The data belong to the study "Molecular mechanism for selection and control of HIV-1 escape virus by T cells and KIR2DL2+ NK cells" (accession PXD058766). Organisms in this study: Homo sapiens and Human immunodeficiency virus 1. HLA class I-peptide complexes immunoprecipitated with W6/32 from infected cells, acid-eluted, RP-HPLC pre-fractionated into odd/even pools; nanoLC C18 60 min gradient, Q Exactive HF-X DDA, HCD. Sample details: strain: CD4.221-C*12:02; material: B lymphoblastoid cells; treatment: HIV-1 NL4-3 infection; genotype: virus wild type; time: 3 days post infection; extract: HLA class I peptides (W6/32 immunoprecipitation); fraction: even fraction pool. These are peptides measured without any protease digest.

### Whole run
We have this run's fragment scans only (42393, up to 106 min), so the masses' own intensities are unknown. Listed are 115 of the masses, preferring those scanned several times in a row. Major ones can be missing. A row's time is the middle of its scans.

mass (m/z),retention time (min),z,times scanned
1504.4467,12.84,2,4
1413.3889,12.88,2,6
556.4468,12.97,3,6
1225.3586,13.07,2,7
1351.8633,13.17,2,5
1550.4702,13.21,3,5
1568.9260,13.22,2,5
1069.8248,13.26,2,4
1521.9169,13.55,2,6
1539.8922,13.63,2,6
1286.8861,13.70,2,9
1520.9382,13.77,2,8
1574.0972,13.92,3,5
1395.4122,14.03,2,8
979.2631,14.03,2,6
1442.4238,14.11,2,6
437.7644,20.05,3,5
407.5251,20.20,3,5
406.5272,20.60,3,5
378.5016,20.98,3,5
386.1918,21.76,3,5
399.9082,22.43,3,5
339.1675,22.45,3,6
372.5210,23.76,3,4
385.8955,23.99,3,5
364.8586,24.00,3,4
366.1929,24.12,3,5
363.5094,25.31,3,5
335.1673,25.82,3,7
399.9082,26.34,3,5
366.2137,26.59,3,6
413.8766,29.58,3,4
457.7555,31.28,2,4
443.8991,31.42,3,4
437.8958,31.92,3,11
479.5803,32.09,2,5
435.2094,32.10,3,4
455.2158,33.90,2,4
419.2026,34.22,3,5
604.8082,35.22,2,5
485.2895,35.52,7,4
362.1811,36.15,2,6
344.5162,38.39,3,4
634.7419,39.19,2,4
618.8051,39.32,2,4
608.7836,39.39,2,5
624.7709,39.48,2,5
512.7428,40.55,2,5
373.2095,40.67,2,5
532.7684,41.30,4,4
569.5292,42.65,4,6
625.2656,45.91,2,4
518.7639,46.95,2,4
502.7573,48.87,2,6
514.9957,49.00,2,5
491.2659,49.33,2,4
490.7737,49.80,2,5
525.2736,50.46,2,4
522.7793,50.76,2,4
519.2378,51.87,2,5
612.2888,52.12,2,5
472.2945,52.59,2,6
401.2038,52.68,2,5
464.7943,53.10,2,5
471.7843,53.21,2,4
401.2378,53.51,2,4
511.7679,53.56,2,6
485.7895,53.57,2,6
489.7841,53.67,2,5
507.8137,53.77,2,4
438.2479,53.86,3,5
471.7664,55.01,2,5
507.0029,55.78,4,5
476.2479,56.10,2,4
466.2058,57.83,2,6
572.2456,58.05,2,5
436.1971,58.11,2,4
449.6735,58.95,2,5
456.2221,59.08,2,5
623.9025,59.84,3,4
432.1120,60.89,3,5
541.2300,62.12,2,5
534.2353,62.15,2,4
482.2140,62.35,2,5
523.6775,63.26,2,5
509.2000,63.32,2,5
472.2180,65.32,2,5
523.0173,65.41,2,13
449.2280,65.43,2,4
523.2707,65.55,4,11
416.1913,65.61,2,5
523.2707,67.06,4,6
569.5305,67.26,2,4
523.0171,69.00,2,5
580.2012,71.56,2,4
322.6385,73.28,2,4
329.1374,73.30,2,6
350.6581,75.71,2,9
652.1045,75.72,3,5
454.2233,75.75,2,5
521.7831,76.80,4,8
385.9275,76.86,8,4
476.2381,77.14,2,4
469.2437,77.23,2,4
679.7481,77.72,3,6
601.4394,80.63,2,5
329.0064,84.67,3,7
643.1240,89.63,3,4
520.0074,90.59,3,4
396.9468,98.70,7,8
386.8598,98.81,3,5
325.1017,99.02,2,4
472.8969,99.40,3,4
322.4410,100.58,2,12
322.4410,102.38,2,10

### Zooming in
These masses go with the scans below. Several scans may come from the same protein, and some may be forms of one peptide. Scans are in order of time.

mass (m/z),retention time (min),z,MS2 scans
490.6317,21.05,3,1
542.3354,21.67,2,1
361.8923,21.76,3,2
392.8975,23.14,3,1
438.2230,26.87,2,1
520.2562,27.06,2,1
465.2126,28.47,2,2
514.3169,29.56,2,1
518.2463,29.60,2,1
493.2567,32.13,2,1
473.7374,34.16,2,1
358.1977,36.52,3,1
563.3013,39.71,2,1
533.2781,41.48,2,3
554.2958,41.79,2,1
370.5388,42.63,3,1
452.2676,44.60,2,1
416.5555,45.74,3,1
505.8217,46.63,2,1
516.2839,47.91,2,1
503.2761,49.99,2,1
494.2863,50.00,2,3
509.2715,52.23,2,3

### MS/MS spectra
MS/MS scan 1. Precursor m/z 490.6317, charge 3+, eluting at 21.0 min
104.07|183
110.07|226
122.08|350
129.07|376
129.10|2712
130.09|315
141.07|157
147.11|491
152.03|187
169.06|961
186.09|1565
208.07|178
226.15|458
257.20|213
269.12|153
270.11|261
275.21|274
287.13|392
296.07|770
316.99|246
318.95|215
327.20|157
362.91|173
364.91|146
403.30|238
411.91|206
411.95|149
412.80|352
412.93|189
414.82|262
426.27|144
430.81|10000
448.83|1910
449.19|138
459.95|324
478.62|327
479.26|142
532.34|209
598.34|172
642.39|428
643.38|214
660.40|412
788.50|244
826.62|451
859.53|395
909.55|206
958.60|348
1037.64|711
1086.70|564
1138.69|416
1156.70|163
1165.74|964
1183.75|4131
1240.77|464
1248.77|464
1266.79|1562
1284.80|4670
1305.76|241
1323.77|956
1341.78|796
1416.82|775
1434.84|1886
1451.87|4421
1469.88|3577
Putative IDs:
- GQTPKVAKQEKKK (0.99)
From: Ubiquitin-like FUBI-ribosomal protein eS30 fusion protein (FAU, P62861)
Explained peaks:
ion	m/z
y_1-H2O	129.10
y_1-NH3	130.09
y_1	147.11
b_2-NH3	169.06
b_2	186.09
y_2-H2O	257.20
b_3-H2O	269.12
b_3-NH3	270.11
y_2	275.21
b_3	287.13
int(TPK)	327.20
y_3	403.30
int(TPKV)	426.27
y_4	532.34
b_11++	598.34
y_5-H2O	642.39
y_5-NH3	643.38
y_5	660.40
y_6	788.50
y_7	859.53
y_8	958.60
y_9	1086.70
y_10-H2O	1165.74
y_10	1183.75
y_11-H2O	1266.79
y_11	1284.80
b_12-H2O	1305.76
b_12	1323.77
parent	1469.88

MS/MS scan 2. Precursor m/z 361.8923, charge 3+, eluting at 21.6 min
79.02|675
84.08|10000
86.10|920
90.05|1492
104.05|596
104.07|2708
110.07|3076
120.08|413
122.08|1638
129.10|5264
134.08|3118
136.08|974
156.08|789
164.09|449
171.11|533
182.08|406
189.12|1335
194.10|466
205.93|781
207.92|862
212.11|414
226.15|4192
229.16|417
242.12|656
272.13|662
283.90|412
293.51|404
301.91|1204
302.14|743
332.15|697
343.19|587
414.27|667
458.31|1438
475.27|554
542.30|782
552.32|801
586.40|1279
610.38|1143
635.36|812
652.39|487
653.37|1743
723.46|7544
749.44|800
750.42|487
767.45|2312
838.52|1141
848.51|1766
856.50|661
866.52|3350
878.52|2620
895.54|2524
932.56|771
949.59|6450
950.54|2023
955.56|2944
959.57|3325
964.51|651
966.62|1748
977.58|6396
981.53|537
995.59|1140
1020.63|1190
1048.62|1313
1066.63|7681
Putative IDs:
- KVRGQTPKVA (0.99)
From: Ubiquitin-like FUBI-ribosomal protein eS30 fusion protein (FAU, P62861)
Explained peaks:
ion	m/z
imm. K-NH3	84.08
y_1	90.05
y_2-H2O	171.11
y_2	189.12
y_4	414.27
b_5-NH3	552.32
b_6-H2O	652.39
b_6-NH3	653.37
b_7-H2O	749.44
b_7-NH3	750.42
b_7	767.45
y_8	856.50
b_8-NH3	878.52
b_8	895.54
y_9	955.56
b_9-NH3	977.58

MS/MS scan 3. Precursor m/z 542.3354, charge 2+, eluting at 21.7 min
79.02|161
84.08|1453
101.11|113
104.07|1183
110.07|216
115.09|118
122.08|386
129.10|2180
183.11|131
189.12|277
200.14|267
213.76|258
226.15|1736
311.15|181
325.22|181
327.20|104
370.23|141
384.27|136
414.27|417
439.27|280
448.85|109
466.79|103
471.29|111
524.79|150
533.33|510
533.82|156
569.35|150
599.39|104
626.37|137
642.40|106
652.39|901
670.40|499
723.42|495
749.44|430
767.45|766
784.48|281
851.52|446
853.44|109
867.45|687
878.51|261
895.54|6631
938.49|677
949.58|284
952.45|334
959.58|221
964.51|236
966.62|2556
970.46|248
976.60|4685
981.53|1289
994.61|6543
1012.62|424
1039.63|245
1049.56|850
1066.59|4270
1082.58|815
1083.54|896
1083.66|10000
Same neutral mass as scan 2, in a different charge state and at about the same time. Recurring here: scan 2's b_7, b_8, y_2 and y_4.
Putative IDs:
- KVRGQTPKVA (0.99)
From: Ubiquitin-like FUBI-ribosomal protein eS30 fusion protein (FAU, P62861)
Explained peaks:
ion	m/z
imm. K-NH3	84.08
a_1	101.11
y_2	189.12
int(PKV)	325.22
int(TPK)	327.20
b_3	384.27
y_4	414.27
b_8-H2O++	439.27
parent-H2O++	533.33
parent-NH3++	533.82
b_5	569.35
a_6	642.40
b_6-H2O	652.39
b_6	670.40
b_7-H2O	749.44
b_7	767.45
b_8-NH3	878.51
b_8	895.54
a_9	966.62
b_9-H2O	976.60
b_9	994.61
parent	1083.66

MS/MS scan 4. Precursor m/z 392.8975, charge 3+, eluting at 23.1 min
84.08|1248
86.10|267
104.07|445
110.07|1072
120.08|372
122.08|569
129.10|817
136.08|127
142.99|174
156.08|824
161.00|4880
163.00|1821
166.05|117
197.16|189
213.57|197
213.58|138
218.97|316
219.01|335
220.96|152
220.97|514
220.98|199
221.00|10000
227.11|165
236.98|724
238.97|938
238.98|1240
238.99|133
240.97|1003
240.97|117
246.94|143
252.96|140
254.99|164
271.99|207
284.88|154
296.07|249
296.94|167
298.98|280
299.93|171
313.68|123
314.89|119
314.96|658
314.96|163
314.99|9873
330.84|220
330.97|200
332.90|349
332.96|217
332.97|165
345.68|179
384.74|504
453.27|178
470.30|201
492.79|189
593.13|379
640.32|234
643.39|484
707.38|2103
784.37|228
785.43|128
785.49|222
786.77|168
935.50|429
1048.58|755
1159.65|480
Putative IDs:
- KIIDKRKEM[Oxidation] (0.90)
From: Coiled-coil domain-containing protein 174 (CCDC174, Q6PII3)
Explained peaks:
ion	m/z
imm. K-NH3	84.08
imm. L/I	86.10
y_1	166.05
y_5-NH3++	345.68
b_4-NH3	453.27
b_4	470.30
y_5-CH4SO	643.39
y_5	707.38
y_7	935.50
y_8	1048.58

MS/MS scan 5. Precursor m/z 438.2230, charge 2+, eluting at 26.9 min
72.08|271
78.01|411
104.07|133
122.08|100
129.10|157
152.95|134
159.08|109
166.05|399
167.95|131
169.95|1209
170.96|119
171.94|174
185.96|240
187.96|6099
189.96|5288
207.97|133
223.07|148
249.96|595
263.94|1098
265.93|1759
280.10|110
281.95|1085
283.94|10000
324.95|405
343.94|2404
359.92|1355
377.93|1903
Putative IDs:
- RAAPVTGGM[Oxidation] (0.90)
From: Protein SON (SON, P18583)
Explained peaks:
ion	m/z
imm. V	72.08
y_2-CH4SO	159.08
y_1	166.05
y_2	223.07
y_3	280.10

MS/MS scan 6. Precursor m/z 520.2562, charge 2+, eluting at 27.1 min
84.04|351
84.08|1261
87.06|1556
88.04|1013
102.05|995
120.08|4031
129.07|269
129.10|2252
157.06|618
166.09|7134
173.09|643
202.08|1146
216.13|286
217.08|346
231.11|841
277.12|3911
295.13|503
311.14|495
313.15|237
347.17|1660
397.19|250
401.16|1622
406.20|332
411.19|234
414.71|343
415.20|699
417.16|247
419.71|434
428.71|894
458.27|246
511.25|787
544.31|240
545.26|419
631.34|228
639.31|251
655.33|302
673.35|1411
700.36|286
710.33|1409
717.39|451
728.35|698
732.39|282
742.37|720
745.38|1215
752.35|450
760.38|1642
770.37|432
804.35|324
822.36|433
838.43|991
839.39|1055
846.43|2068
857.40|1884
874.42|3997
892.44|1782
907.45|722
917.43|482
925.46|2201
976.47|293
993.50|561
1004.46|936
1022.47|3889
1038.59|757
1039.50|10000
Putative IDs:
- NSKKSEAEF (0.99)
From: Transcription elongation factor SPT6 (SUPT6H, Q7KZ85)
Explained peaks:
ion	m/z
imm. E-H2O	84.04
imm. K-NH3	84.08
a_1	87.06
imm. E	102.05
imm. F	120.08
y_1	166.09
b_2	202.08
int(SK)	216.13
int(SE)	217.08
y_2-H2O	277.12
y_2	295.13
b_3-NH3	313.15
int(SEAE)	417.16
b_8-H2O++	428.71
b_4	458.27
parent-H2O++	511.25
y_6	710.33
a_7	717.39
b_7-NH3	728.35
b_7	745.38
y_7	838.43
a_8	846.43
b_8-NH3	857.40
b_8	874.42
y_8-H2O	907.45
y_8	925.46
parent	1039.50

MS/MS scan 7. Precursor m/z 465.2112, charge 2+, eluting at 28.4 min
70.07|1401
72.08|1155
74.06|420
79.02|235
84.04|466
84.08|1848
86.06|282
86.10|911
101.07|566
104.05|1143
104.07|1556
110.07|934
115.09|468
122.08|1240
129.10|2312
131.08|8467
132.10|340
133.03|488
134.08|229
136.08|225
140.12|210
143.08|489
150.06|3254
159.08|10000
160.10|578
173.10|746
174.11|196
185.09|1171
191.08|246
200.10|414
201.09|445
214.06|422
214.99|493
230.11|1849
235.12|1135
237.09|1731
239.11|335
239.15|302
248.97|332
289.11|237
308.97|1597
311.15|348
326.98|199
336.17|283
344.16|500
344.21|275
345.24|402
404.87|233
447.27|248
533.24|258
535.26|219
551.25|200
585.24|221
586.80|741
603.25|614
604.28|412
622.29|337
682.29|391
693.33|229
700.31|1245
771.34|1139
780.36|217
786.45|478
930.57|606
Putative IDs:
- SAAPHTQSM (0.99)
From: CCR4-NOT transcription complex subunit 1 (CNOT1, A5YKK6)
Explained peaks:
ion	m/z
imm. P	70.07
imm. T	74.06
imm. Q-NH3	84.04
imm. Q	101.07
imm. M	104.05
imm. H	110.07
int(AA-CO)	115.09
a_2	131.08
int(AA)	143.08
y_1	150.06
b_2	159.08
b_3	230.11
int(PH)	235.12
y_2	237.09
int(HT)	239.11
int(PHT)	336.17
int(PHTQS)	551.25
y_5-H2O	585.24
y_5	603.25
y_6-H2O	682.29
b_7	693.33
y_6	700.31
y_7	771.34
b_8	780.36

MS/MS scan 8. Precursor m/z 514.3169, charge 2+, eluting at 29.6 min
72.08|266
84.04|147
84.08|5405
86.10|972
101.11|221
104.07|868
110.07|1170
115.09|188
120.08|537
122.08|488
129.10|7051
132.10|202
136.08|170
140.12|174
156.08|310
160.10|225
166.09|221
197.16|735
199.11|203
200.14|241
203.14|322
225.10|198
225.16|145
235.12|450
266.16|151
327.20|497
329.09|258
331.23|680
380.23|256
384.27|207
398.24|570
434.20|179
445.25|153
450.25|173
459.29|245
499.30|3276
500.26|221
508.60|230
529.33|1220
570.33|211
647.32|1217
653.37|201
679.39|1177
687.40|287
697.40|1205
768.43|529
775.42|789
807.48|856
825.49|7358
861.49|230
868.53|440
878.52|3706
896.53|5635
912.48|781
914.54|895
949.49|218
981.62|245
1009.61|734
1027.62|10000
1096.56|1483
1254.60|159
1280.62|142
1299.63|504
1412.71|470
Putative IDs:
- RVKDPTKAL (0.99)
From: Ubiquitin carboxyl-terminal hydrolase 45 (USP45, Q70EL2)
Explained peaks:
ion	m/z
imm. V	72.08
imm. K-NH3	84.08
imm. L/I	86.10
imm. K	101.11
y_1	132.10
y_2	203.14
int(PTK)	327.20
y_3	331.23
b_3	384.27
int(PTKA)	398.24
b_4	499.30
y_5	529.33
b_6-H2O	679.39
b_6	697.40
b_7-H2O	807.48
b_7	825.49
a_8	868.53
b_8-H2O	878.52
b_8	896.53
parent	1027.62

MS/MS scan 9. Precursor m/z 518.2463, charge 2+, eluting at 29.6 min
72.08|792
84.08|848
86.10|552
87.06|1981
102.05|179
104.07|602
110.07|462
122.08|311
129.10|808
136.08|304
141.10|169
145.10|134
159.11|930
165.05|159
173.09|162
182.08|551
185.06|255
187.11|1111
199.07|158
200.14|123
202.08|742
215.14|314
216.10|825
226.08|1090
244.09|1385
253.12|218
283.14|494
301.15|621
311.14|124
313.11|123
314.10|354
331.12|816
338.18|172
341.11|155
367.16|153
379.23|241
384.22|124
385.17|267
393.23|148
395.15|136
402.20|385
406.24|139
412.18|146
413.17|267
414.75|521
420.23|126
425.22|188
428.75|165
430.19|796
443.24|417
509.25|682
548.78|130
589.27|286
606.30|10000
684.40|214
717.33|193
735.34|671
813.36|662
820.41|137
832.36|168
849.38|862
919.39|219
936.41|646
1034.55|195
Putative IDs:
- VSNEPGNRY (0.99)
From: CCR4-NOT transcription complex subunit 1 (CNOT1, A5YKK6)
Explained peaks:
ion	m/z
imm. V	72.08
imm. N	87.06
imm. E	102.05
imm. Y	136.08
a_2	159.11
y_1	182.08
b_2	187.11
int(SN)	202.08
int(NE-CO)	216.10
int(NE-H2O)	226.08
int(NE)	244.09
b_3-H2O	283.14
b_3	301.15
int(SNE-H2O)	313.11
int(SNE)	331.12
y_2	338.18
a_4	402.20
b_4-H2O	412.18
b_4-NH3	413.17
int(PGNR)	425.22
b_4	430.19
y_4	509.25
y_5-NH3	589.27
y_5	606.30
y_6-H2O	717.33
y_6	735.34
y_7-NH3	832.36
y_7	849.38
y_8-NH3	919.39
y_8	936.41

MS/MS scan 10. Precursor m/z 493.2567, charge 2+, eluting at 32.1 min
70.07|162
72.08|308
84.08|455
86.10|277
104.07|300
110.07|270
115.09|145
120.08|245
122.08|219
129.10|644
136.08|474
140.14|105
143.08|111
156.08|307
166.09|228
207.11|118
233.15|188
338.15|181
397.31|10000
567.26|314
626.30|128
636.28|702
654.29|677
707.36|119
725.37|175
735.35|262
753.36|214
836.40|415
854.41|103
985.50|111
Putative IDs:
- RASDHSVTL (0.99)
From: E3 ubiquitin-protein ligase TRIM65 (TRIM65, Q6PJ69)
Explained peaks:
ion	m/z
imm. V	72.08
imm. L/I	86.10
imm. H	110.07
y_2	233.15
b_5	567.26
a_6	626.30
b_6-H2O	636.28
b_6	654.29
a_7	725.37
b_7-H2O	735.35
b_7	753.36
b_8-H2O	836.40
b_8	854.41
parent	985.50

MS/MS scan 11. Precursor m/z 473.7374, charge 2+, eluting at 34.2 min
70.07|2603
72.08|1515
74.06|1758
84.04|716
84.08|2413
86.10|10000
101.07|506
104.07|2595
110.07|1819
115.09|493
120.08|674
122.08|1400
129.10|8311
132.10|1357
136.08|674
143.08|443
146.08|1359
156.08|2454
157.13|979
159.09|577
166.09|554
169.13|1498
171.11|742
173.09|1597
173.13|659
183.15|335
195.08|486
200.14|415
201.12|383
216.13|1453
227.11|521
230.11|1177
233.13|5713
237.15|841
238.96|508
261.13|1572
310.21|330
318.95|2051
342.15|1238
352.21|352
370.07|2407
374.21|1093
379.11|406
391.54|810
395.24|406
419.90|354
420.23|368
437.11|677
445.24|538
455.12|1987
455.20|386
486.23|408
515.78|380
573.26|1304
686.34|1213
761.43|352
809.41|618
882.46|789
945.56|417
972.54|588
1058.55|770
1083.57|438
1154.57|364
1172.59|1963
Putative IDs:
- M[Oxidation]IISGTTAH (0.99)
From: Endoplasmic reticulum aminopeptidase 2 (ERAP2, Q6P179)
Explained peaks:
ion	m/z
imm. T	74.06
imm. L/I	86.10
imm. H	110.07
y_1	156.08
y_2	227.11
a_2	233.13
b_2	261.13
b_3-CH4SO	310.21
b_3	374.21
y_5	486.23
y_6	573.26
y_7	686.34

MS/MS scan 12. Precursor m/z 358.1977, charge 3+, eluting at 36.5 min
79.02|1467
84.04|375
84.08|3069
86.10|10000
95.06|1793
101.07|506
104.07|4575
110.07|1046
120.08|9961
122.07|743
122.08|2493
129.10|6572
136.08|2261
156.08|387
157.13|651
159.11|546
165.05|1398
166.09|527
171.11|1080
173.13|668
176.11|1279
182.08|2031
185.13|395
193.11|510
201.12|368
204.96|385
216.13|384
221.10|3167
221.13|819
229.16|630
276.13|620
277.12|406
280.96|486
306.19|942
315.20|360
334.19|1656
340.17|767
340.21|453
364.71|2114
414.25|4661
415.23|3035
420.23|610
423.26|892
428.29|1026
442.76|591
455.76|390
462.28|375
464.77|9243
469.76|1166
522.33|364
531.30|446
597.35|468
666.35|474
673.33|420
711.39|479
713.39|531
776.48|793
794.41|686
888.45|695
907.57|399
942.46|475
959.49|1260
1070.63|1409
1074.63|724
Putative IDs:
- LASKEIHQF (0.98)
From: Spectrin beta chain, non-erythrocytic 1 (SPTBN1, Q01082)
Explained peaks:
ion	m/z
imm. E-H2O	84.04
imm. K-NH3	84.08
imm. L/I	86.10
imm. Q	101.07
imm. H	110.07
imm. F	120.08
a_2	157.13
y_1	166.09
b_2	185.13
y_2-H2O	276.13
y_2-NH3	277.12
y_5	673.33
y_7	888.45
y_8-NH3	942.46
y_8	959.49

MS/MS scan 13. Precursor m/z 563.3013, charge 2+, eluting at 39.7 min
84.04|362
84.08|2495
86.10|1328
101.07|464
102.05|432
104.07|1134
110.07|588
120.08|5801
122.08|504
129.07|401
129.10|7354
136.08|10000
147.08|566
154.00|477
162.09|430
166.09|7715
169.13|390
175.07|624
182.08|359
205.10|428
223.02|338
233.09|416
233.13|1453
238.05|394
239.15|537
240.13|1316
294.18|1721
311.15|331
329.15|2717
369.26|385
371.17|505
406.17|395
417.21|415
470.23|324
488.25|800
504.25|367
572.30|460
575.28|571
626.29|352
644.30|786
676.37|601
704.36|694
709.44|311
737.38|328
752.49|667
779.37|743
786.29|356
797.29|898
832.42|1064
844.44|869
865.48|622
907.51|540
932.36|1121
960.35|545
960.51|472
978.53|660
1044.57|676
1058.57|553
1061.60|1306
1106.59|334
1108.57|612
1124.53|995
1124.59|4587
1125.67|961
Putative IDs:
- M[Oxidation]IKDSIQKF (0.99)
From: A-kinase anchor protein 11 (AKAP11, Q9UKA4)
Explained peaks:
ion	m/z
imm. Q-NH3	84.04
imm. K-NH3	84.08
imm. L/I	86.10
imm. Q	101.07
imm. F	120.08
y_1	166.09
a_2	233.13
y_2	294.18
b_4	504.25
a_6	676.37
b_6	704.36
y_6	737.38
b_7	832.42
y_7	865.48
b_8	960.51

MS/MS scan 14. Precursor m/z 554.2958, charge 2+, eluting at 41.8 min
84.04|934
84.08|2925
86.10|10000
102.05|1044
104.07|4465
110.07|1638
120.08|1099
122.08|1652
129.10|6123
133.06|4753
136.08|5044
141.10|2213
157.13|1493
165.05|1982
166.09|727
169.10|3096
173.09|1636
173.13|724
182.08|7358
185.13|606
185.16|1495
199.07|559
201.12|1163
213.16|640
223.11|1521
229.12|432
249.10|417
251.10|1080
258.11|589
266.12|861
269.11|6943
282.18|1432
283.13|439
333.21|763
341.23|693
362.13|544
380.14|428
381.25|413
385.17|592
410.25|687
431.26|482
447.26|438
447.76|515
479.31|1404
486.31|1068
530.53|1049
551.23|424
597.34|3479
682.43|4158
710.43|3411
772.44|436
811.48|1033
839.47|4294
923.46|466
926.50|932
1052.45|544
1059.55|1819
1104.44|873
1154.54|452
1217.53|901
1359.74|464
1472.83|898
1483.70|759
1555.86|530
Putative IDs:
- AIRQQIESY (0.99)
From: SWI/SNF-related matrix-associated actin-dependent regulator of chromatin subfamily B member 1 (SMARCB1, Q12824)
Explained peaks:
ion	m/z
imm. E-H2O	84.04
imm. L/I	86.10
imm. E	102.05
imm. Y	136.08
a_2	157.13
y_1	182.08
b_2	185.13
y_2-H2O	251.10
y_2	269.11
b_3	341.23
y_3-H2O	380.14
b_5	597.34
a_6	682.43
b_6	710.43
a_7	811.48
b_7	839.47
y_7	923.46
b_8	926.50

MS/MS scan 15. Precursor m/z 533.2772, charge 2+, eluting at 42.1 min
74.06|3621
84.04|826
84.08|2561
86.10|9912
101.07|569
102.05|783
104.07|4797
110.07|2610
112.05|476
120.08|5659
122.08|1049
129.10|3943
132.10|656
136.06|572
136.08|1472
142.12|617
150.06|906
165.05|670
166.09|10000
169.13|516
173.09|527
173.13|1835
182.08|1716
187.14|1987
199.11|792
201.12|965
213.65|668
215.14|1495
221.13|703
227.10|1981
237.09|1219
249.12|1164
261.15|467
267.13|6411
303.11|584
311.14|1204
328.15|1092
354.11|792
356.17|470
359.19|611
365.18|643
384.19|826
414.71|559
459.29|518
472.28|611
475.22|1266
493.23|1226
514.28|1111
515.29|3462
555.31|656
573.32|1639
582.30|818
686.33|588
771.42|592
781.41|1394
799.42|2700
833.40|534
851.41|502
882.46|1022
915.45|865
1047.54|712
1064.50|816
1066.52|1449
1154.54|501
Putative IDs:
- LTKETPETF (0.99)
From: Transcription elongation factor SPT6 (SUPT6H, Q7KZ85)
Explained peaks:
ion	m/z
imm. T	74.06
imm. E-H2O	84.04
imm. K-NH3	84.08
imm. L/I	86.10
imm. E	102.05
imm. F	120.08
y_1	166.09
a_2	187.14
int(TP)	199.11
b_2	215.14
int(PE)	227.10
y_2-H2O	249.12
y_2	267.13
int(ETP)	328.15
int(TKE)	359.19
b_4	472.28
y_4-H2O	475.22
y_4	493.23
b_5-H2O	555.31
b_5	573.32
a_7	771.42
b_7-H2O	781.41
b_7	799.42
y_7-H2O	833.40
y_7	851.41
b_8-H2O	882.46

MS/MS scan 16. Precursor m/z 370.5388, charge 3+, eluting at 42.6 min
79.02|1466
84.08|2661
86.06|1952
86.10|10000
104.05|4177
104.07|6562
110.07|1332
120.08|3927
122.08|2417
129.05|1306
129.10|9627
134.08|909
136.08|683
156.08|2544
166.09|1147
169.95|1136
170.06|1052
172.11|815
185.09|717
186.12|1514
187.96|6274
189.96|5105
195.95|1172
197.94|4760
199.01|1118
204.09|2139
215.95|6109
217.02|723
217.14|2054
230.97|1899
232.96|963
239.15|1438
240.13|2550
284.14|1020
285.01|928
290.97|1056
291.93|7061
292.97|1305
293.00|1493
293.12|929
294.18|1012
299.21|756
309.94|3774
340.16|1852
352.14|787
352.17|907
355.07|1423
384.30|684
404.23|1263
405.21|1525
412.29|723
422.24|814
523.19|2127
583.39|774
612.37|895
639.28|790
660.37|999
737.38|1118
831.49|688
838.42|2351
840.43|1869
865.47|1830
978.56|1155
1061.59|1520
Compared with scan 13, this peptide measures about 15.99 Da lighter. The peaks in common include that scan's y_1, y_2, y_6 and y_7.
Putative IDs:
- MIKDSIQKF (0.99)
From: A-kinase anchor protein 11 (AKAP11, Q9UKA4)
Explained peaks:
ion	m/z
imm. K-NH3	84.08
imm. L/I	86.10
imm. M	104.05
imm. F	120.08
y_1	166.09
a_2	217.14
y_2	294.18
y_3-H2O	404.23
y_3-NH3	405.21
y_3	422.24
y_6	737.38
y_7	865.47
y_8	978.56

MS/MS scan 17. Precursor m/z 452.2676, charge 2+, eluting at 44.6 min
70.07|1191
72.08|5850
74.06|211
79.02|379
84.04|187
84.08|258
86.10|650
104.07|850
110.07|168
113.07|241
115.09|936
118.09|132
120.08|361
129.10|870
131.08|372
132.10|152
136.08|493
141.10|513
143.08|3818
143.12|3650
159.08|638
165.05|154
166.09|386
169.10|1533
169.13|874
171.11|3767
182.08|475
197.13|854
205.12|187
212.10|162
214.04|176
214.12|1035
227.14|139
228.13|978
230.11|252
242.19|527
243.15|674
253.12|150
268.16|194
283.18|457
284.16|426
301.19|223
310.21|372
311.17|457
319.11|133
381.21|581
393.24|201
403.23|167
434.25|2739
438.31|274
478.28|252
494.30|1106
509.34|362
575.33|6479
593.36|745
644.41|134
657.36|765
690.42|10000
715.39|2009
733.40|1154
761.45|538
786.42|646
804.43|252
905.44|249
Putative IDs:
- AAAPVIKAY (0.99)
From: ATP-dependent (S)-NAD(P)H-hydrate dehydratase (NAXD, Q8IW45)
Explained peaks:
ion	m/z
imm. P	70.07
imm. V	72.08
imm. K-NH3	84.08
imm. L/I	86.10
a_2	115.09
imm. Y	136.08
int(AP-CO)	141.10
b_2	143.08
int(AP)	169.10
int(PV-CO)	169.13
y_1	182.08
int(PV)	197.13
b_3	214.12
int(IK)	242.19
y_2	253.12
int(APV)	268.16
a_4	283.18
int(PVI)	310.21
b_4	311.17
y_3	381.21
int(PVIK)	438.31
y_4	494.30
int(PVIKA)	509.34
y_5	593.36
y_6	690.42
y_7	761.45

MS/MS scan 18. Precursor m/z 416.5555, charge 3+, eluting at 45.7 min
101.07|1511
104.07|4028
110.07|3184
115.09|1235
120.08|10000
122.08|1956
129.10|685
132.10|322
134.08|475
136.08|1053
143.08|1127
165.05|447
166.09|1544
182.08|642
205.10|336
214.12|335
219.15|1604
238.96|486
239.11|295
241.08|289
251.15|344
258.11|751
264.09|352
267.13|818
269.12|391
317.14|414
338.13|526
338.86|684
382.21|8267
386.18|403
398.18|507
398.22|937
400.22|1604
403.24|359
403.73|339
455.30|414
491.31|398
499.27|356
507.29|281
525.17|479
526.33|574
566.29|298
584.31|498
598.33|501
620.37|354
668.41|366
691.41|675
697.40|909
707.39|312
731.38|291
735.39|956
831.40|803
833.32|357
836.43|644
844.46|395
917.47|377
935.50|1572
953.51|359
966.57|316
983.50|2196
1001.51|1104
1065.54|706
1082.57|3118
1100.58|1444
Putative IDs:
- FVRAQELHTF (0.99)
From: Ubiquitin-like FUBI-ribosomal protein eS30 fusion protein (FAU, P62861)
Explained peaks:
ion	m/z
imm. Q	101.07
imm. H	110.07
imm. F	120.08
y_1	166.09
a_2	219.15
y_2	267.13
y_3-H2O	386.18
b_3	403.24
y_4-H2O	499.27
b_6	731.38
b_7	844.46
y_8-H2O	983.50
y_8	1001.51
b_9-NH3	1065.54
b_9	1082.57
y_9	1100.58

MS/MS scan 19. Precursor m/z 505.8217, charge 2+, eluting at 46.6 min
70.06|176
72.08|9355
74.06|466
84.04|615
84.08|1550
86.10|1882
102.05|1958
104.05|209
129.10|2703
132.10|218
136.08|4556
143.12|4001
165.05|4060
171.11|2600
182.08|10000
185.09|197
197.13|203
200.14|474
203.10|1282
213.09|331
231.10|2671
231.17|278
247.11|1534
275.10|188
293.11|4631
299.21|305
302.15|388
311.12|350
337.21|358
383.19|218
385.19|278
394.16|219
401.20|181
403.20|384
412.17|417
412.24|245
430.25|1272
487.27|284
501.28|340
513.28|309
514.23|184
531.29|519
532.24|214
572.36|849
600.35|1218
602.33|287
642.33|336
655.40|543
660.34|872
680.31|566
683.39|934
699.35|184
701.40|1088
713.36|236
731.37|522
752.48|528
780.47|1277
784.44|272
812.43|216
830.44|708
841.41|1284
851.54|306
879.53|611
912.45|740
Putative IDs:
- KARDIPVVI (0.85)
- something else (0.15)
From: ATP-dependent (S)-NAD(P)H-hydrate dehydratase (NAXD, Q8IW45)
Explained peaks:
ion	m/z
imm. P	70.06
imm. V	72.08
imm. K-NH3	84.08
imm. L/I	86.10
y_1	132.10
b_2	200.14
y_2	231.17
y_6	655.40
a_7	752.48
b_7	780.47
a_8	851.54
b_8	879.53

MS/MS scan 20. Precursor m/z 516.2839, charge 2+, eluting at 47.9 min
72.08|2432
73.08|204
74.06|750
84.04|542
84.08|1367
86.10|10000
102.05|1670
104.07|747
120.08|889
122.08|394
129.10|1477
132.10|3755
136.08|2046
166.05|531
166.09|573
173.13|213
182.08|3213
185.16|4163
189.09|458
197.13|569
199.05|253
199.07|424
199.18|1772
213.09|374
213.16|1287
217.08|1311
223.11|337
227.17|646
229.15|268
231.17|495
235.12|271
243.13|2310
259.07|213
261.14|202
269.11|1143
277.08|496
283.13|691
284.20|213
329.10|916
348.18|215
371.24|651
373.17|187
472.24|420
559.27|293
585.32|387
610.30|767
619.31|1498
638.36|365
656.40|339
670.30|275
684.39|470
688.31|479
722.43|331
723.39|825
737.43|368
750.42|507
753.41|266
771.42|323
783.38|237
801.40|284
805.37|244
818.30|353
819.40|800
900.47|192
Putative IDs:
- VIKEDVSEL (0.98)
From: Mediator of RNA polymerase II transcription subunit 28 (MED28, Q9H204)
Explained peaks:
ion	m/z
imm. V	72.08
imm. V iso1	73.08
imm. E-H2O	84.04
imm. K-NH3	84.08
imm. L/I	86.10
imm. E	102.05
y_1	132.10
a_2	185.16
int(SE-CO)	189.09
int(SE-H2O)	199.07
b_2	213.16
int(SE)	217.08
y_2-H2O	243.13
y_2	261.14
y_3	348.18
int(KED)	373.17
int(KEDV)	472.24
b_5	585.32
a_6	656.40
b_6	684.39
b_7-H2O	753.41
b_7	771.42
y_7-H2O	801.40
y_7	819.40
b_8	900.47

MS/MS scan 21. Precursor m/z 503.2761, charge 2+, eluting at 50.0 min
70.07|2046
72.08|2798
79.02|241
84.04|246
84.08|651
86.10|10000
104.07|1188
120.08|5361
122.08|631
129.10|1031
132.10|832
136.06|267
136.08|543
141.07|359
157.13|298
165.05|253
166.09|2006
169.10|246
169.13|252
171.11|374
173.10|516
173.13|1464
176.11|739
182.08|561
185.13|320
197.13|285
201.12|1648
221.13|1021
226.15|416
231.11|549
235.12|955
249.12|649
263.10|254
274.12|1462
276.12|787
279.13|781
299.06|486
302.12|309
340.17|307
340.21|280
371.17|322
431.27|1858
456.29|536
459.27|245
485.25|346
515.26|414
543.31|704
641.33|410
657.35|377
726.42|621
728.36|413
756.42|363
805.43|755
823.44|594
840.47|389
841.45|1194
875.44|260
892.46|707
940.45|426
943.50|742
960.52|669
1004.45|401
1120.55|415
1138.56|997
Putative IDs:
- ISVRVGNNF (0.99)
From: Anaphase-promoting complex subunit 10 (ANAPC10, Q9UM13)
Explained peaks:
ion	m/z
imm. V	72.08
imm. L/I	86.10
imm. F	120.08
y_1	166.09
a_2	173.13
b_2	201.12
y_2-NH3	263.10
b_4	456.29
b_7	726.42
y_7	805.43
b_8-NH3	823.44
b_8	840.47
y_8-NH3	875.44
y_8	892.46

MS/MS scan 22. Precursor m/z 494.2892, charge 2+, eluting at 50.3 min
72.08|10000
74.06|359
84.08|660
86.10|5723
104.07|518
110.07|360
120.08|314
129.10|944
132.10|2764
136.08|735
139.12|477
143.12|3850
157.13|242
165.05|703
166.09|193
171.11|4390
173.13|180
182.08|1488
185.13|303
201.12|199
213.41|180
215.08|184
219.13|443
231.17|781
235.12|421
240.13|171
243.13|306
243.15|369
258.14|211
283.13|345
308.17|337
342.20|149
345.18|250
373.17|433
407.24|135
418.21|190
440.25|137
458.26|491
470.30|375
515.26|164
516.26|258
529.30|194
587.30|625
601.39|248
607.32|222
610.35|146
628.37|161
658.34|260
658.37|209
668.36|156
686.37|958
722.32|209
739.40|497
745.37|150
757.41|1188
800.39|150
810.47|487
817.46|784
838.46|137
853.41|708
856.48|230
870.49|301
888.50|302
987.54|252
Putative IDs:
- VASEKIEVL (0.99)
From: Endoplasmic reticulum aminopeptidase 2 (ERAP2, Q6P179)
Explained peaks:
ion	m/z
imm. V	72.08
imm. K-NH3	84.08
imm. L/I	86.10
y_1	132.10
a_2	143.12
b_2	171.11
y_2	231.17
b_3-H2O	240.13
int(IE)	243.13
b_3	258.14
y_3-H2O	342.20
int(SEK)	345.18
int(SEKI)	458.26
int(KIEV)	470.30
y_5	601.39
b_6-H2O	610.35
b_6	628.37
b_7-H2O	739.40
b_7	757.41
y_7	817.46
b_8-H2O	838.46
b_8	856.48
y_8-H2O	870.49
y_8	888.50

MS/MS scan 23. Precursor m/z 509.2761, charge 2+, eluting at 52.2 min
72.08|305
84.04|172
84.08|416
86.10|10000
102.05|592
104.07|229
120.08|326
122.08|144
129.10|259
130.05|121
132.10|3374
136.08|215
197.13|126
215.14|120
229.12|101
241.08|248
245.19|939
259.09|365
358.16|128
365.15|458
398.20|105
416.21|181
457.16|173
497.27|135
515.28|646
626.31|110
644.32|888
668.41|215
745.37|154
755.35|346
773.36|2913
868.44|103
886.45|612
Putative IDs:
- KASEVEEIL (0.99)
From: SWI/SNF-related matrix-associated actin-dependent regulator of chromatin subfamily B member 1 (SMARCB1, Q12824)
Explained peaks:
ion	m/z
imm. V	72.08
imm. E-H2O	84.04
imm. K-NH3	84.08
imm. L/I	86.10
imm. E	102.05
y_1	132.10
int(EV)	229.12
int(EE-H2O)	241.08
y_2	245.19
int(EE)	259.09
int(EVE)	358.16
b_4-H2O	398.20
b_4	416.21
b_5-H2O	497.27
b_5	515.28
b_6-H2O	626.31
b_6	644.32
a_7	745.37
b_7-H2O	755.35
b_7	773.36
b_8-H2O	868.44
b_8	886.45

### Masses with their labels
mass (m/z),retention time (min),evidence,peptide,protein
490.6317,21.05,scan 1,GQTPKVAKQEKKK,FAU
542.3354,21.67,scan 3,KVRGQTPKVA,FAU
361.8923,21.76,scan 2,KVRGQTPKVA,FAU
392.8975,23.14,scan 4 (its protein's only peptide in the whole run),KIIDKRKEM[Oxidation],CCDC174 (rests on one peptide)
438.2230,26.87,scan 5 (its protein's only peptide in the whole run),RAAPVTGGM[Oxidation],SON (rests on one peptide)
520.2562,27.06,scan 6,NSKKSEAEF,SUPT6H
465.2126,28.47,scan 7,SAAPHTQSM,CNOT1
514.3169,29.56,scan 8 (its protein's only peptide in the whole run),RVKDPTKAL,USP45 (rests on one peptide)
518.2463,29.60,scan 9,VSNEPGNRY,CNOT1
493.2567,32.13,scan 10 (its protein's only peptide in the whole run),RASDHSVTL,TRIM65 (rests on one peptide)
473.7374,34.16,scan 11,M[Oxidation]IISGTTAH,ERAP2
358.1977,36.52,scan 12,LASKEIHQF,SPTBN1
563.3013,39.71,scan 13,M[Oxidation]IKDSIQKF,AKAP11
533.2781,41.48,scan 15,LTKETPETF,SUPT6H
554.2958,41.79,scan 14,AIRQQIESY,SMARCB1
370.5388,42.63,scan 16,MIKDSIQKF,AKAP11
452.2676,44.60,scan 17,AAAPVIKAY,NAXD
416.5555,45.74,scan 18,FVRAQELHTF,FAU
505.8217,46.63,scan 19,KARDIPVVI,NAXD
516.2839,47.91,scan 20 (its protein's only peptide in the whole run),VIKEDVSEL,MED28 (rests on one peptide)
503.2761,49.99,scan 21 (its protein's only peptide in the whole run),ISVRVGNNF,ANAPC10 (rests on one peptide)
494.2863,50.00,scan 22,VASEKIEVL,ERAP2
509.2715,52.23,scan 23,KASEVEEIL,SMARCB1

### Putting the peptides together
- Scans 1, 2, 3 and 18: 3 peptides of Ubiquitin-like FUBI-ribosomal protein eS30 fusion protein (FAU, P62861). These scans cover residues 4-13 and 85-100 of its 133 residues.
- Scans 6 and 15: 2 peptides of Transcription elongation factor SPT6 (SUPT6H, Q7KZ85). These scans cover residues 895-903 and 1153-1161 of its 1726 residues.
- Scans 7 and 9: 2 peptides of CCR4-NOT transcription complex subunit 1 (CNOT1, A5YKK6). These scans cover residues 725-733 and 2202-2210 of its 2376 residues.
- Scans 11 and 22: 2 peptides of Endoplasmic reticulum aminopeptidase 2 (ERAP2, Q6P179). These scans cover residues 92-100 and 896-904 of its 960 residues.
- Scans 14 and 23: 2 peptides of SWI/SNF-related matrix-associated actin-dependent regulator of chromatin subfamily B member 1 (SMARCB1, Q12824). These scans cover residues 92-100 and 240-248 of its 385 residues.
- Scans 17 and 19: 2 peptides of ATP-dependent (S)-NAD(P)H-hydrate dehydratase (NAXD, Q8IW45). These scans cover residues 111-119 and 172-180 of its 347 residues.